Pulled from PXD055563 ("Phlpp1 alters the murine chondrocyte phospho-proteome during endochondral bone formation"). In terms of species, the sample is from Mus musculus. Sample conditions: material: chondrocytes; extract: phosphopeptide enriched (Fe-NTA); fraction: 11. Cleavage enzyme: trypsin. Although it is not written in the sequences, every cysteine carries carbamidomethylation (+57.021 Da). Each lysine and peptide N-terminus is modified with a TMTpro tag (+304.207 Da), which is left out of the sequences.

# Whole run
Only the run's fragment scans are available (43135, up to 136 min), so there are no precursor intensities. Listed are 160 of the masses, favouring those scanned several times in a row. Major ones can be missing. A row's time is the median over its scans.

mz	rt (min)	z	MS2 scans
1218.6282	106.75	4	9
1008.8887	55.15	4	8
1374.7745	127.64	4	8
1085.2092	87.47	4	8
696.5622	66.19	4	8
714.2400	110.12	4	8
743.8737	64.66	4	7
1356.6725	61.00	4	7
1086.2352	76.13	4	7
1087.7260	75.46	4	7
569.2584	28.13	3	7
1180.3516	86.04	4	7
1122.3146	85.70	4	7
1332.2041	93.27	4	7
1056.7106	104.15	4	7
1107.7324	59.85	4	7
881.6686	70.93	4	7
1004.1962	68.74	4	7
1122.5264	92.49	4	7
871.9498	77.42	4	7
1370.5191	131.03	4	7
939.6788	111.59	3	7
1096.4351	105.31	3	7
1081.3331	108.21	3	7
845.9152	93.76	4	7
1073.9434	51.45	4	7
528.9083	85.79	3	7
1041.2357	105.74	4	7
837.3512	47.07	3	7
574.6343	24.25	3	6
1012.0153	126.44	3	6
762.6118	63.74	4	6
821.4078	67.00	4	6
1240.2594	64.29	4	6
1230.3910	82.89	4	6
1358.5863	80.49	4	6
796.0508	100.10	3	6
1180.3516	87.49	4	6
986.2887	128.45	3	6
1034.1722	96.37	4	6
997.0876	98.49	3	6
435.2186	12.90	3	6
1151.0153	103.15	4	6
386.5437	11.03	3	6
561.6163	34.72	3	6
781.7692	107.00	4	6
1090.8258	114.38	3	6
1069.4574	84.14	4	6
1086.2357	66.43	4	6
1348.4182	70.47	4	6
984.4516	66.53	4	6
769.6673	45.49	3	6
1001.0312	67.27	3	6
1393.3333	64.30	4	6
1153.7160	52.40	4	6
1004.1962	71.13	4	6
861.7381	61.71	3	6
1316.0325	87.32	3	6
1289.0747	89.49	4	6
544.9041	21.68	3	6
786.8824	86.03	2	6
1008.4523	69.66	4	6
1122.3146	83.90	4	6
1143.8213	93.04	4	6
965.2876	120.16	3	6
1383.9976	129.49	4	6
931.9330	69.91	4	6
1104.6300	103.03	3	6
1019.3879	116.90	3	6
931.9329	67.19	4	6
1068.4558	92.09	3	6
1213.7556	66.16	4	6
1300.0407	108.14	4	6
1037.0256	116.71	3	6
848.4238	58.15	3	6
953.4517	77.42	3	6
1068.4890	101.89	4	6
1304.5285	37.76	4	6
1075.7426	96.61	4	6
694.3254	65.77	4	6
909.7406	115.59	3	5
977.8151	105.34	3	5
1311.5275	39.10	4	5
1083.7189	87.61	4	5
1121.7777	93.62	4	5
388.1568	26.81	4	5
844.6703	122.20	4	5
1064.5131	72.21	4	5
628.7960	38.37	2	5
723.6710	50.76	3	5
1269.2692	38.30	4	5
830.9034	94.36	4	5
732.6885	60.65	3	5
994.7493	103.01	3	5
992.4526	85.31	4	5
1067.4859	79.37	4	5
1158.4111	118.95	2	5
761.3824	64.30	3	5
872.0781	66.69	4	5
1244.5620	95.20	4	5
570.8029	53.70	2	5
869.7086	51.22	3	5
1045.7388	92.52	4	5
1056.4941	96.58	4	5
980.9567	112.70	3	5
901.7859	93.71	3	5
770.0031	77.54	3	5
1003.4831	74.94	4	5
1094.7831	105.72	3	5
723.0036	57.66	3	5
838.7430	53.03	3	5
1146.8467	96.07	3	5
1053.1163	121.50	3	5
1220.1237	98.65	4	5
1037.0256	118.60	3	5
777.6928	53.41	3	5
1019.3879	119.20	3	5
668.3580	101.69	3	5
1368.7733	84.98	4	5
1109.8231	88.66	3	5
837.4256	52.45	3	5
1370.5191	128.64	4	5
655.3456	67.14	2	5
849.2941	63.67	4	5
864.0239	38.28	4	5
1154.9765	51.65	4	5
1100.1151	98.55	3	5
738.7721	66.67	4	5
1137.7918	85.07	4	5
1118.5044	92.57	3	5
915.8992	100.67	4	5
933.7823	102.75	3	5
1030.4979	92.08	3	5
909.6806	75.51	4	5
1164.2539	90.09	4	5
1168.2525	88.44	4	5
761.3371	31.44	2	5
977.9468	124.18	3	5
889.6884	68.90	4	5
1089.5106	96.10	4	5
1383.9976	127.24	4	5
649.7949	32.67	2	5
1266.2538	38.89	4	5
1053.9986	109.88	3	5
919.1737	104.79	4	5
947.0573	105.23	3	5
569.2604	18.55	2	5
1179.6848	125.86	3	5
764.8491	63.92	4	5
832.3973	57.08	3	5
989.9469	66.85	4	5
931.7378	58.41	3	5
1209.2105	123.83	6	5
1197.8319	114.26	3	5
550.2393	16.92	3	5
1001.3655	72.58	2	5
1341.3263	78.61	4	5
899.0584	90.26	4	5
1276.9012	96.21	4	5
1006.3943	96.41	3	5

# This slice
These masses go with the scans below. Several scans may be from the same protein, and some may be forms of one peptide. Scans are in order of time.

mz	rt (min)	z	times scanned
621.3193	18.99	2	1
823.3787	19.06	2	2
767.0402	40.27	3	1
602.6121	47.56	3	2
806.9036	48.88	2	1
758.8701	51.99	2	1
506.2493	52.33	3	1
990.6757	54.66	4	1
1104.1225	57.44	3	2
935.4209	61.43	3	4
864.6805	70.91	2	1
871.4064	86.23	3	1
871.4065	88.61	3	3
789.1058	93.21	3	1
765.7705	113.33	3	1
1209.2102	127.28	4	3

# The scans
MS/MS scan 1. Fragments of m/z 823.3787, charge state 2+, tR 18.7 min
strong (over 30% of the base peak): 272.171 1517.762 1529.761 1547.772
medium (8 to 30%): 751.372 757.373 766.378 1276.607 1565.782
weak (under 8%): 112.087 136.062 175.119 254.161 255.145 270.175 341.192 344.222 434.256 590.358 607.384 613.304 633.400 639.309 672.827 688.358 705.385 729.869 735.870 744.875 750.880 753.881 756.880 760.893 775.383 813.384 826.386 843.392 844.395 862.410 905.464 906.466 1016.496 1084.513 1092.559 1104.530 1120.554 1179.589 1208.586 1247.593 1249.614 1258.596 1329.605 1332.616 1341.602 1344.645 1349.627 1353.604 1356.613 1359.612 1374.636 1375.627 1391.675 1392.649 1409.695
Candidates:
* ERDAEQSSS[+79.9663]PR (prob. 0.98)
Identified fragments:
immonium R-NH3	112.087
y1	175.119
y2-H2O	254.161
y2-NH3	255.145
y2	272.171
y3-H3PO4	341.192
b1	434.256
b2	590.358
b3-NH3	688.358
b3	705.385
y8-H3PO4	843.392
b5	905.464
b6-NH3	1016.496
a7	1092.559
b7	1120.554
b9-H3PO4	1276.607

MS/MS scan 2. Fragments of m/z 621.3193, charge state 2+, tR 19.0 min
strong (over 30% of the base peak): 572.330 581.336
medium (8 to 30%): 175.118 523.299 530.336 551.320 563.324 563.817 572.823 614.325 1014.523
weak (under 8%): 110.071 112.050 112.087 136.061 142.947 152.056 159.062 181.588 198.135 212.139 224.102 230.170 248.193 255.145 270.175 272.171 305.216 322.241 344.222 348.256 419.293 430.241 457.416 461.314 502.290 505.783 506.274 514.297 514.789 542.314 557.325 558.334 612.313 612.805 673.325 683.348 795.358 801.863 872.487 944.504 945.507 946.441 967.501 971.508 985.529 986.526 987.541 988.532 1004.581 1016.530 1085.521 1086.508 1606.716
Candidates:
* RS[+79.9663]PSASPR (prob. 0.99)
Identified fragments:
immonium R-NH3	112.087
y1	175.118
y2-NH3	255.145
y2	272.171
intact tag	305.216
y4	430.241
b1	461.314
b2-H3PO4	530.336
parent-H3PO4 2+	572.330
parent-H2O 2+	612.313
parent-NH3 2+	612.805
y6	614.325
y7-H3PO4	683.348
b6-H3PO4	872.487

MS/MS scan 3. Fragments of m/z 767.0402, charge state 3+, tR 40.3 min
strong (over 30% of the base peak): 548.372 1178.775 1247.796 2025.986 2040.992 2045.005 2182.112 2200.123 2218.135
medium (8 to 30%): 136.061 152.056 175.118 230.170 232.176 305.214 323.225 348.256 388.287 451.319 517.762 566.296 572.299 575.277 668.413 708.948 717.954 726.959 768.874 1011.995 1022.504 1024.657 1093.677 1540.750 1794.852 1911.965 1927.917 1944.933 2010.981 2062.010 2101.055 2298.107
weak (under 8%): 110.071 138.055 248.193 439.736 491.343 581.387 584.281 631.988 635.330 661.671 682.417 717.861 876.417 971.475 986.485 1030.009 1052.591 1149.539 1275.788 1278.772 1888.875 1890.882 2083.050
Candidates:
* SENSRS[+79.9663]SDKDSQATV (prob. 0.40)
* SENSRSS[+79.9663]DKDSQATV (prob. 0.40)
* SENS[+79.9663]RSSDKDSQATV (prob. 0.05)
Identified fragments for the leading candidate:
intact tag	305.214
b5 2+	439.736
b7-H3PO4 2+	517.762
b8-H3PO4 2+	575.277
b3	635.330
y7	1052.591
b8-H3PO4	1149.539
b10	1794.852
b12-H3PO4	1911.965

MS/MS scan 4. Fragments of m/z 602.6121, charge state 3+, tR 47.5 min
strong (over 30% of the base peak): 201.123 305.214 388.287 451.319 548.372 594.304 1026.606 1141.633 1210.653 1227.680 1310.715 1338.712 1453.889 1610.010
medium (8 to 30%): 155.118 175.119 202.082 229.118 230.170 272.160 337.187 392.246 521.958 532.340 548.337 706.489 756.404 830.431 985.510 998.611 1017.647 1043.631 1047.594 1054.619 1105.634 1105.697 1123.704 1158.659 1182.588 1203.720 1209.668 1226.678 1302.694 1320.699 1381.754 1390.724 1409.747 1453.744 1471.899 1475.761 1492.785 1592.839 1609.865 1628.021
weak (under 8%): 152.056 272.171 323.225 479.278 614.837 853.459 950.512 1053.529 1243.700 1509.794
Candidates:
* SSDKDS[+79.9663]QAT[+79.9663]V (prob. 0.99)
Identified fragments:
y2-H3PO4	201.123
y3-H3PO4	272.160
intact tag	305.214
b1	392.246
b2	479.278
b3	594.304
a4	998.611
b4	1026.606
b5	1141.633
b6-H3PO4	1210.653
b7-H3PO4	1338.712
b8-H3PO4	1409.747

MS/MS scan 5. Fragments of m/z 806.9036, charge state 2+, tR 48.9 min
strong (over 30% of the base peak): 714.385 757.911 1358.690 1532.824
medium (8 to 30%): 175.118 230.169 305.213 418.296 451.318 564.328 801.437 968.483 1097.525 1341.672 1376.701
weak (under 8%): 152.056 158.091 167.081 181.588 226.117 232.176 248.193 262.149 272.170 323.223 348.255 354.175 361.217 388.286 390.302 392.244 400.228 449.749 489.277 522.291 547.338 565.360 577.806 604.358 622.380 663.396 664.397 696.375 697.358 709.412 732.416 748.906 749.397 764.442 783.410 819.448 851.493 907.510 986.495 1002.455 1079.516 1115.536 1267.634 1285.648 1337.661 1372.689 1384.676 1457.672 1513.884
Candidates:
* LEGQS[+79.9663]PQQVSR (prob. 0.99)
Identified fragments:
y1-NH3	158.091
y1	175.118
y2	262.149
intact tag	305.213
internal-PQQ	354.175
y3	361.217
a1	390.302
b1	418.296
y4	489.277
b2	547.338
b3	604.358
y6-H2O	696.375
y6-NH3	697.358
y6	714.385
b4	732.416
parent-H3PO4 2+	757.911
y7-H3PO4	783.410
b5-H3PO4	801.437
y9-H3PO4	968.483
y10-H3PO4	1097.525

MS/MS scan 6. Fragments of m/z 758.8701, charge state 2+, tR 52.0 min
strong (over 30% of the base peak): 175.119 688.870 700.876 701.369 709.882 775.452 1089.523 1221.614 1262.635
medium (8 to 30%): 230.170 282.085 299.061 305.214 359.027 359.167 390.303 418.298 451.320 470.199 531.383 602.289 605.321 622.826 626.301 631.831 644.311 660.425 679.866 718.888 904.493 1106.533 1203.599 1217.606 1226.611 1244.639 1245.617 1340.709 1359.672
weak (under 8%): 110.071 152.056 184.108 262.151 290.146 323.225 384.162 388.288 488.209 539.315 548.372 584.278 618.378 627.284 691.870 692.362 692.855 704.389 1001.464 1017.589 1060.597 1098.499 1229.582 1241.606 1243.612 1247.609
Candidates:
* LIEDERS[+79.9663]DR (prob. 0.99)
Identified fragments:
y1	175.119
y2	290.146
intact tag	305.214
y3-H3PO4	359.167
a1	390.303
b1	418.298
b2	531.383
b8-H3PO4 2+	622.826
y5-H3PO4	644.311
b3	660.425
parent-H3PO4 2+	709.882
b4	775.452
b5	904.493
y8-H3PO4	1001.464
b6	1060.597
b8-H3PO4	1244.639

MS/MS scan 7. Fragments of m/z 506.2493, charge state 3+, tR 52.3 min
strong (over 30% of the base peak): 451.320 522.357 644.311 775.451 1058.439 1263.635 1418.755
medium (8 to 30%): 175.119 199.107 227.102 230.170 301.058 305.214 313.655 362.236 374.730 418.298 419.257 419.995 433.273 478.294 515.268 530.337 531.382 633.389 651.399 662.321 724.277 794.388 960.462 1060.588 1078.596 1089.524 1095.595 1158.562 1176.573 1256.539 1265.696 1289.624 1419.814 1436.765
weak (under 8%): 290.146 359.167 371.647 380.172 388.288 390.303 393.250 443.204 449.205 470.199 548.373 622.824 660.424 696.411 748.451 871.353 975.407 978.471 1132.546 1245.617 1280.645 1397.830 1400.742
Same neutral mass as scan 6, at another charge and at about the same time. Recurring here: scan 6's b1, b2, b3, b4, b6, y1 and y2.
Candidates:
* LIEDERS[+79.9663]DR (prob. 0.99)
Identified fragments:
y1	175.119
y2	290.146
intact tag	305.214
y3-H3PO4	359.167
y5 2+	371.647
y6-H3PO4 2+	380.172
a1	390.303
b1	418.298
y4-H3PO4	515.268
b2	531.382
b8-H3PO4 2+	622.824
y5-H3PO4	644.311
b3	660.424
y5-H2O	724.277
b4	775.451
b6	1060.588

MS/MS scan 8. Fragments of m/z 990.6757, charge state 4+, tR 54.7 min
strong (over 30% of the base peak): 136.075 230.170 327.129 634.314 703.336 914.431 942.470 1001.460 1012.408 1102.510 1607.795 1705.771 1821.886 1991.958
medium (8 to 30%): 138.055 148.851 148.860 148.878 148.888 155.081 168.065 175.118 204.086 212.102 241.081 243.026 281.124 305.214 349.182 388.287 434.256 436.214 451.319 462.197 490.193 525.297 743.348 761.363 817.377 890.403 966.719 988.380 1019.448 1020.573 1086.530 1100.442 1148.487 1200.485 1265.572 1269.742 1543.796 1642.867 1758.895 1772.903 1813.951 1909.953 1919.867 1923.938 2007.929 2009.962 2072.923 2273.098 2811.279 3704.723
Candidates:
* HKSGS[+79.9663]M[+15.9949]EEDVDTSPGGDYYTSPNS[+79.9663]PTSSSR (prob. 0.50)
* HKS[+79.9663]GSM[+15.9949]EEDVDTSPGGDYYTSPNS[+79.9663]PTSSSR (prob. 0.40)
Identified fragments for the leading candidate:
immonium Y	136.075
internal-PG	155.081
y1	175.118
internal-PN	212.102
intact tag	305.214
internal-PGGD	327.129
y3	349.182
y4	436.214
internal-PGGDY	490.193
y6	634.314
y7-H3PO4	703.336
y8-H3PO4	817.377
y9-H3PO4	914.431
y10-H3PO4	1001.460
y9	1012.408
y11-H3PO4	1102.510
y11	1200.485
y12-H3PO4	1265.572
b9-H3PO4	1607.795
b9	1705.771
b11-H3PO4	1821.886
b11	1919.867
b13-H3PO4	2009.962

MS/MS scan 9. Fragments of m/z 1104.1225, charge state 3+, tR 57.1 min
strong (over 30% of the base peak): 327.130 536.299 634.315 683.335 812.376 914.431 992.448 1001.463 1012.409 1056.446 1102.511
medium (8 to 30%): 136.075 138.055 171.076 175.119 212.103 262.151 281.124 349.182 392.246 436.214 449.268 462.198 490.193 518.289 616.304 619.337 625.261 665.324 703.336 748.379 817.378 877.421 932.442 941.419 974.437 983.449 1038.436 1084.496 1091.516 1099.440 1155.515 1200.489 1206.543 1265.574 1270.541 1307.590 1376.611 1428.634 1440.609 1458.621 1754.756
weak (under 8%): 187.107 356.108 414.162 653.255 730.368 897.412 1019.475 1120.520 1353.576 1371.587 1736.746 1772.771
Candidates:
* SGSM[+15.9949]EEDVDTSPGGDYYTSPNS[+79.9663]PTSSSR (prob. 0.99)
Identified fragments:
immonium Y	136.075
y1	175.119
internal-PN	212.103
y2	262.151
internal-PGGD	327.130
y3	349.182
b1	392.246
y4	436.214
b2	449.268
internal-PGGDY	490.193
b3-H2O	518.289
b3	536.299
y6-H2O	616.304
b4-CH4SO	619.337
y6	634.315
internal-PGGDYY	653.255
b4-H2O	665.324
b4	683.335
y7-H3PO4	703.336
b5-CH4SO	748.379
b5	812.376
y8-H3PO4	817.378
b6-CH4SO	877.421
y9-H3PO4	914.431
b6	941.419
b7-CH4SO	992.448
y10-H3PO4	1001.463
y9	1012.409
b7-H2O	1038.436
b7	1056.446
b8-CH4SO	1091.516
y10	1099.440
y11-H3PO4	1102.511
b8	1155.515
y11	1200.489
b9-CH4SO	1206.543
y12-H3PO4	1265.574
b9	1270.541
b10-CH4SO	1307.590
b10-H2O	1353.576
b10	1371.587
y13-H3PO4	1428.634
b11-H2O	1440.609
b11	1458.621
y17-H3PO4	1754.756

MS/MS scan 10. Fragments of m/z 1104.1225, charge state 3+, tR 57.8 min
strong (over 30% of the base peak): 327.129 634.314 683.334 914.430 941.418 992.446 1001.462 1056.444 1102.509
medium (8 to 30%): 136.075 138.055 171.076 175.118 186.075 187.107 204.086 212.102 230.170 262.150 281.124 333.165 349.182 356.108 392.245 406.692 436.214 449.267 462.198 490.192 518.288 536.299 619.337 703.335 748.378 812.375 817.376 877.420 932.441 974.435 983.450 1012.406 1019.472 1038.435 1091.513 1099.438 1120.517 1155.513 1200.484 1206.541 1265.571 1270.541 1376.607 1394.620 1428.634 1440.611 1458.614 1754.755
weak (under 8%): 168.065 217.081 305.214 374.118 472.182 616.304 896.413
The same precursor as scan 9. Recurring here: that scan's y1, y2, y3, y4, y6, y9, y10 and y11.
Candidates:
* SGSM[+15.9949]EEDVDTSPGGDYYTSPNS[+79.9663]PTSSSR (prob. 0.99)
Identified fragments:
immonium Y	136.075
y1	175.118
internal-PN	212.102
internal-DT	217.081
y2	262.150
intact tag	305.214
internal-PGGD	327.129
y3	349.182
internal-EED-H2O	356.108
internal-EED	374.118
b1	392.245
y4	436.214
b2	449.267
internal-PGGDY	490.192
b3-H2O	518.288
b3	536.299
y6-H2O	616.304
b4-CH4SO	619.337
y6	634.314
b4	683.334
y7-H3PO4	703.335
b5-CH4SO	748.378
b5	812.375
y8-H3PO4	817.376
b6-CH4SO	877.420
y9-H3PO4	914.430
b6	941.418
b7-CH4SO	992.446
y10-H3PO4	1001.462
y9	1012.406
b7-H2O	1038.435
b7	1056.444
b8-CH4SO	1091.513
y10	1099.438
y11-H3PO4	1102.509
b8	1155.513
y11	1200.484
b9-CH4SO	1206.541
y12-H3PO4	1265.571
b9	1270.541
b11-CH4SO	1394.620
y13-H3PO4	1428.634
b11-H2O	1440.611
b11	1458.614
y17-H3PO4	1754.755

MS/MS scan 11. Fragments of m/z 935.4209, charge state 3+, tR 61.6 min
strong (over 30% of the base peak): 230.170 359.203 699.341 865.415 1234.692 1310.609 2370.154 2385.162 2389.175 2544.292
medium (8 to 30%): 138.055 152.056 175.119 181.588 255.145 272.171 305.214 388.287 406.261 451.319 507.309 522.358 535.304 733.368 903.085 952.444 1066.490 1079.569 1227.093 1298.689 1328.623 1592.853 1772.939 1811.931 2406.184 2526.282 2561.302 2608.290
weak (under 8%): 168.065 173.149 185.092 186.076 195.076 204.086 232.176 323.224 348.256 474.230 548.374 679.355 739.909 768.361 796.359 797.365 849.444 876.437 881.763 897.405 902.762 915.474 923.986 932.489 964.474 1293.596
Candidates:
* TEM[+15.9949]DKS[+79.9663]PFNSPS[+79.9663]PQDSPR (prob. 0.98)
Identified fragments:
y1	175.119
y2-NH3	255.145
y2	272.171
intact tag	305.214
y3	359.203
b1	406.261
y4	474.230
a2	507.309
b2	535.304
y6	699.341
b4-CH4SO	733.368
y7-H3PO4	768.361
b4	797.365
y8-H3PO4	865.415
parent-H3PO4 3+	902.762
y9-H3PO4	952.444
y10-H3PO4	1066.490
b6-H3PO4	1298.689
y12-H3PO4	1310.609

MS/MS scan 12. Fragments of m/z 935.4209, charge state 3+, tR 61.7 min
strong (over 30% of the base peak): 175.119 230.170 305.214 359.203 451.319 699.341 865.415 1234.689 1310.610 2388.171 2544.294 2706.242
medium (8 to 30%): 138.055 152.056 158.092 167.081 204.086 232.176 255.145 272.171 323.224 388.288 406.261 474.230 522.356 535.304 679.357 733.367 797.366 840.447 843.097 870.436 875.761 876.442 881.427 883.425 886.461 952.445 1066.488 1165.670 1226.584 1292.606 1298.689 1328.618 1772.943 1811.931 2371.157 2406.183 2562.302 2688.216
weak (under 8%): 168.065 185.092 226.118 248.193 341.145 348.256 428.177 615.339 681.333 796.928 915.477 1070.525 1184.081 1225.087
The same precursor as scan 11 and at about the same time. Shared peaks include that scan's b1, b2, b4, y1, y2, y3, y4 and y6.
Candidates:
* TEM[+15.9949]DKS[+79.9663]PFNSPS[+79.9663]PQDSPR (prob. 0.60)
* TEM[+15.9949]DKS[+79.9663]PFNS[+79.9663]PSPQDSPR (prob. 0.35)
Identified fragments for the leading candidate:
y1-NH3	158.092
y1	175.119
y2-NH3	255.145
y2	272.171
intact tag	305.214
internal-PQD	341.145
y3	359.203
b1	406.261
internal-PQDS	428.177
y4	474.230
b2	535.304
b5 2+	615.339
y6-H2O	681.333
y6	699.341
b4-CH4SO	733.367
b4	797.366
y8-H3PO4	865.415
y9-H3PO4	952.445
y10-H3PO4	1066.488
b5-CH4SO	1165.670
b6-H3PO4	1298.689
y12-H3PO4	1310.610

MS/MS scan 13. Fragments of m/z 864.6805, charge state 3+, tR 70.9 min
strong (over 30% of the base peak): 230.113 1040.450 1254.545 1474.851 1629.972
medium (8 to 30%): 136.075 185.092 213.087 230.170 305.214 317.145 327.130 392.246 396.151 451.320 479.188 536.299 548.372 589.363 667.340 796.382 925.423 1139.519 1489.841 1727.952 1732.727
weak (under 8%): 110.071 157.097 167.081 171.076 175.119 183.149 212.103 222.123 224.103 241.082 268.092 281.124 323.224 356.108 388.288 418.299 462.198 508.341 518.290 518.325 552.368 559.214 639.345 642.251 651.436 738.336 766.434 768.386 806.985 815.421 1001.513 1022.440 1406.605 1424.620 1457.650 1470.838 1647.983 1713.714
Candidates:
* SGSMEEDVDTS[+79.9663]PGGDYYTSPN (prob. 0.70)
* SGSMEEDVDTSPGGDYYT[+79.9663]SPN (prob. 0.15)
* SGSMEEDVDTSPGGDY[+79.9663]YTSPN (prob. 0.05)
Identified fragments for the leading candidate:
immonium Y	136.075
internal-SP-CO	157.097
internal-SP-H2O	167.081
internal-SP	185.092
y2-H2O	212.103
y2-NH3	213.087
y2	230.113
intact tag	305.214
y3	317.145
internal-PGGD	327.130
b1	392.246
b3-H2O	518.290
b3	536.299
a4	639.345
b4	667.340
a5	768.386
b5	796.382
b6	925.423
b7-H2O	1022.440
b7	1040.450
b8	1139.519
b9	1254.545
b11-H3PO4	1424.620

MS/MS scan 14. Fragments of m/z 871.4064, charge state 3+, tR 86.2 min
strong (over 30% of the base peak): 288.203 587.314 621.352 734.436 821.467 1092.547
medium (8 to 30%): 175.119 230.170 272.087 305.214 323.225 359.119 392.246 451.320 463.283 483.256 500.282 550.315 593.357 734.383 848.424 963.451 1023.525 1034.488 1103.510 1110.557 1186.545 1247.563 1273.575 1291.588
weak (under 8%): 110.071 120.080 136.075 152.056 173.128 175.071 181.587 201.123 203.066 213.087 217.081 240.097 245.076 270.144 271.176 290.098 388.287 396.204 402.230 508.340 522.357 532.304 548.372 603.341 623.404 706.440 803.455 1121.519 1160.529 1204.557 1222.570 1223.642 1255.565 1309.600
Candidates:
* SASAISSDSIS[+79.9663]TSADNFSPDLR (prob. 0.80)
* SASAISSDSIST[+79.9663]SADNFSPDLR (prob. 0.15)
* SASAISSDSISTS[+79.9663]ADNFSPDLR (prob. 0.05)
Identified fragments for the leading candidate:
immonium F	120.080
internal-IS-CO	173.128
internal-SS	175.071
y1	175.119
internal-IS	201.123
internal-SD	203.066
internal-PD	213.087
y2-NH3	271.176
internal-SSD-H2O	272.087
y2	288.203
internal-SSD	290.098
intact tag	305.214
b1	392.246
b2	463.283
y4-NH3	483.256
y4	500.282
b3-H2O	532.304
b3	550.315
y5	587.314
a4	593.357
b4-H2O	603.341
b4	621.352
a5	706.440
y6	734.383
b5	734.436
b6-H2O	803.455
b6	821.467
y7	848.424
y8	963.451
b8	1023.525
y9	1034.488
b9-H2O	1092.547
y10-H2O	1103.510
b9	1110.557
y10	1121.519
y11-H2O	1204.557
y11	1222.570
b10	1223.642
y12-H3PO4	1291.588

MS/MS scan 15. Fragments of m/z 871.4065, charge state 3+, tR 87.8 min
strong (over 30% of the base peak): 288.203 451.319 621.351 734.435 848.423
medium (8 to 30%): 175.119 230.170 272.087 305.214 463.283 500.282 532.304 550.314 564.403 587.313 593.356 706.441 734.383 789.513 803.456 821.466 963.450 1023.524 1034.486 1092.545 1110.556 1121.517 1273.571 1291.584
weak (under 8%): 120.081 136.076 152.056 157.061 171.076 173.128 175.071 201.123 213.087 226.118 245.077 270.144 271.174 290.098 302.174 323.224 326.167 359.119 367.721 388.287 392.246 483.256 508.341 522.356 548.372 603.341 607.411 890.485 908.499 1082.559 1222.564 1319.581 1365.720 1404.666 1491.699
Candidates:
* SASAISSDSIS[+79.9663]TSADNFSPDLR (prob. 0.95)
Identified fragments:
immonium F	120.081
internal-SS-H2O	157.061
internal-IS-CO	173.128
internal-SS	175.071
y1	175.119
internal-IS	201.123
internal-PD	213.087
y2-NH3	271.174
internal-SSD-H2O	272.087
y2	288.203
internal-SSD	290.098
intact tag	305.214
b1	392.246
b2	463.283
y4-NH3	483.256
y4	500.282
b3-H2O	532.304
b3	550.314
y5	587.313
a4	593.356
b4-H2O	603.341
b4	621.351
a5	706.441
y6	734.383
b5	734.435
b6-H2O	803.456
b6	821.466
y7	848.423
b7-H2O	890.485
b7	908.499
y8	963.450
b8	1023.524
y9	1034.486
a9	1082.559
b9-H2O	1092.545
b9	1110.556
y10	1121.517
y11	1222.564
y12-H3PO4	1291.584
y13-H3PO4	1404.666
b12	1491.699

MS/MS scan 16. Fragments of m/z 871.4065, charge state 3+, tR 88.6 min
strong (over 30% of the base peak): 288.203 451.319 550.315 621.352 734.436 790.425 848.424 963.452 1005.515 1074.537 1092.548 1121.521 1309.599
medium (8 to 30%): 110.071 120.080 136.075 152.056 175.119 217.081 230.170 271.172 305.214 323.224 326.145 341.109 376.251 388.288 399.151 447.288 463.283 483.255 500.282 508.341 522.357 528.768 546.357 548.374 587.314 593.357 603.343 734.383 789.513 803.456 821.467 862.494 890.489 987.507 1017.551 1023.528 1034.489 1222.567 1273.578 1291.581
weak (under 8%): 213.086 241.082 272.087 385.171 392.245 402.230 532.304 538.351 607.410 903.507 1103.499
The same precursor as scan 15. A modification may sit on another residue here, which would move the fragments between the two sites. The peaks in common include scan 15's y4, y5, y6, y7, y8, y9, y10 and y11.
Candidates:
* SASAISSDS[+79.9663]ISTSADNFSPDLR (prob. 0.55)
* SASAISS[+79.9663]DSISTSADNFSPDLR (prob. 0.30)
* SASAIS[+79.9663]SDSISTSADNFSPDLR (prob. 0.05)
Identified fragments for the leading candidate:
immonium F	120.080
y1	175.119
internal-PD	213.086
y2	288.203
intact tag	305.214
b1	392.245
b2	463.283
y4-NH3	483.255
y4	500.282
b3-H2O	532.304
b3	550.315
y5	587.314
a4	593.357
b4-H2O	603.343
b4	621.352
y6	734.383
b5	734.436
b6-H2O	803.456
b6	821.467
y7	848.424
b7-H2O	890.489
y8	963.452
b8-H2O	1005.515
b8	1023.528
y9	1034.489
b9-H3PO4	1092.548
y10	1121.521
y11	1222.567
y12-H2O	1291.581
y12	1309.599

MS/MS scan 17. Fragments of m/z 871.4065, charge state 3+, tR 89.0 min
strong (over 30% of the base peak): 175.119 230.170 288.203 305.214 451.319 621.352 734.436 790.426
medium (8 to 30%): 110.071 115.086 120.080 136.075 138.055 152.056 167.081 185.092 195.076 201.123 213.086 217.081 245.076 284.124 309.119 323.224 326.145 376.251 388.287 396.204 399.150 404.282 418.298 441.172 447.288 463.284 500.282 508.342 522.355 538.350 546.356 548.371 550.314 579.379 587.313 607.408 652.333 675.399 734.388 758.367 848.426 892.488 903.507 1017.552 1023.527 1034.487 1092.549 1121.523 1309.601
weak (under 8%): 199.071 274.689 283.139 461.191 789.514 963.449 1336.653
Same precursor as scan 15. A modification may sit on another residue here, which would move the fragments between the two sites. The peaks in common include scan 15's y2, y4, y5, y6, y7, y8, y9 and y10.
Candidates:
* SASAISSDS[+79.9663]ISTSADNFSPDLR (prob. 0.80)
* SASAIS[+79.9663]SDSISTSADNFSPDLR (prob. 0.10)
* SASAISS[+79.9663]DSISTSADNFSPDLR (prob. 0.05)
Identified fragments for the leading candidate:
immonium F	120.080
y1	175.119
y2	288.203
intact tag	305.214
b2	463.284
y4	500.282
b3	550.314
y5	587.313
b4	621.352
y6	734.388
b5	734.436
y7	848.426
y8	963.449
b8	1023.527
y9	1034.487
b9-H3PO4	1092.549
y10	1121.523
y12	1309.601

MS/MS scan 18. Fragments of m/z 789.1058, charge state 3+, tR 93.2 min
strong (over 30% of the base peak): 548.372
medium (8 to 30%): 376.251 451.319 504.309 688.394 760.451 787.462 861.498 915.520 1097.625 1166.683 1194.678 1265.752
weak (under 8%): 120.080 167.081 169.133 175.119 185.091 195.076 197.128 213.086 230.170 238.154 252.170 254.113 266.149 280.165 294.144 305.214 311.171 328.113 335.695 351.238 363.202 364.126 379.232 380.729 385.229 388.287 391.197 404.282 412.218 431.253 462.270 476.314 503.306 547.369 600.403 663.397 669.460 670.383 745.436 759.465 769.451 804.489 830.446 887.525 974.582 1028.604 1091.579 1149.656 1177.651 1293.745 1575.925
Candidates:
* AQPSVQIS[+79.9663]PVLTPDPK (prob. 0.99)
Identified fragments:
internal-PS-H2O	167.081
internal-PV-CO	169.133
internal-PS	185.091
internal-PV	197.128
internal-PD	213.086
intact tag	305.214
internal-S[+79.9663]PV	364.126
b1	376.251
y4 2+	380.729
internal-QPSV	412.218
y5 2+	431.253
y1	451.319
a2	476.314
b2	504.309
y2	548.372
y3	663.397
b4-H2O	670.383
b4	688.394
a5	759.465
y4	760.451
b5-H2O	769.451
b5	787.462
y12-H2O 2+	830.446
y5	861.498
a6	887.525
b6	915.520
y6	974.582
b7	1028.604
b8-H3PO4	1097.625
b9-H3PO4	1194.678
b10-H3PO4	1293.745

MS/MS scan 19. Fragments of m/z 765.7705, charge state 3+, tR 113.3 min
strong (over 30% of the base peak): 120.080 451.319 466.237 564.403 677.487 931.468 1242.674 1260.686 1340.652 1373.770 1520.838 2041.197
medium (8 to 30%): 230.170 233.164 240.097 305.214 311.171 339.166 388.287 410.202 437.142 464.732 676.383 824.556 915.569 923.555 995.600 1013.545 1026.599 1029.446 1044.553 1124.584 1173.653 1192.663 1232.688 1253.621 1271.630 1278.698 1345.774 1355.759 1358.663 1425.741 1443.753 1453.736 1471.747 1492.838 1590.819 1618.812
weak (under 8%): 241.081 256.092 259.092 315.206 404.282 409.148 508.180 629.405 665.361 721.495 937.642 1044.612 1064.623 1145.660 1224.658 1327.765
Candidates:
* RVS[+79.9663]SGGLTESLFILK (prob. 0.90)
* RVSS[+79.9663]GGLTESLFILK (prob. 0.05)
Identified fragments for the leading candidate:
immonium F	120.080
intact tag	305.214
b3-H3PO4 2+	315.206
y1	451.319
b6 2+	464.732
y2	564.403
b3-H3PO4	629.405
y3	677.487
y4	824.556
y5	937.642
b8-H3PO4	1044.612
b8-H2O	1124.584
b9-H3PO4	1173.653
b9-H2O	1253.621
b10-H3PO4	1260.686
b9	1271.630
b10-H2O	1340.652
b10	1358.663
b11-H3PO4	1373.770
a11	1443.753
b11-H2O	1453.736
b11	1471.747
b12-H3PO4	1520.838
a12	1590.819
b12	1618.812

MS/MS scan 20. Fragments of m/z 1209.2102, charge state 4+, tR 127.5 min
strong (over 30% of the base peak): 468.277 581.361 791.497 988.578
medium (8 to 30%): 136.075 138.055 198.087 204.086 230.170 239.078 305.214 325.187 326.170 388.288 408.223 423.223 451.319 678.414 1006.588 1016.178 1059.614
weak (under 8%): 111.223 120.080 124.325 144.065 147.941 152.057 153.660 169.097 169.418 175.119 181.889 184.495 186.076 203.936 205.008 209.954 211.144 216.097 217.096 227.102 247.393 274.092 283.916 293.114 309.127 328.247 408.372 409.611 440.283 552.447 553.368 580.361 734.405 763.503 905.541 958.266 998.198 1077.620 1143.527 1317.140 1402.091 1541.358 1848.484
Candidates: unknown

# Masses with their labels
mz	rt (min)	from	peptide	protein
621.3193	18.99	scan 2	RS[+79.9663]PSASPR	Ttbk2
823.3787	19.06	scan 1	ERDAEQSSS[+79.9663]PR	Nfic
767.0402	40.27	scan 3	SENSRS[+79.9663]SDKDSQATV (site uncertain)	Slc23a2
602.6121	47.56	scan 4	SSDKDS[+79.9663]QAT[+79.9663]V	Slc23a2
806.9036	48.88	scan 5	LEGQS[+79.9663]PQQVSR	Tax1bp1
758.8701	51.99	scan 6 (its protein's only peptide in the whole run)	LIEDERS[+79.9663]DR	Cers2 (rests on one peptide)
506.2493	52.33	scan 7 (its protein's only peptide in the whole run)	LIEDERS[+79.9663]DR	Cers2 (rests on one peptide)
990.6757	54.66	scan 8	HKSGS[+79.9663]M[+15.9949]EEDVDTSPGGDYYTSPNS[+79.9663]PTSSSR (site uncertain)	Nfic
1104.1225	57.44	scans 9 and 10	SGSM[+15.9949]EEDVDTSPGGDYYTSPNS[+79.9663]PTSSSR	Nfic
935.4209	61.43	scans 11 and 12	TEM[+15.9949]DKS[+79.9663]PFNSPS[+79.9663]PQDSPR	Nfic
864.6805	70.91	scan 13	SGSMEEDVDTS[+79.9663]PGGDYYTSPN (site uncertain)	Nfic
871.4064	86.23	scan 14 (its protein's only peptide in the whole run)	SASAISSDSIS[+79.9663]TSADNFSPDLR (site uncertain)	Mtmr2 (rests on one peptide)
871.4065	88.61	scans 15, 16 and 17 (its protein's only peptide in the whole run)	SASAISSDSIS[+79.9663]TSADNFSPDLR	Mtmr2 (rests on one peptide)
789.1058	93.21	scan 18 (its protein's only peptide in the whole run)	AQPSVQIS[+79.9663]PVLTPDPK	Synj1 (rests on one peptide)
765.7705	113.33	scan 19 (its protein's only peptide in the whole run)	RVS[+79.9663]SGGLTESLFILK (site uncertain)	Dennd1b (rests on one peptide)
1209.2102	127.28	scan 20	unknown	-

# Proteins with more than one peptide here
- Scans 1, 8, 9, 10, 11, 12 and 13: 5 peptides of Nuclear factor 1 C-type (Nfic, P70255). These scans cover residues 186-196, 282-311 and 328-345 of its 439 residues.
- Scans 3 and 4: 2 peptides of Solute carrier family 23 member 2 (Slc23a2, Q9EPR4). These scans cover residues 634-648 of its 648 residues.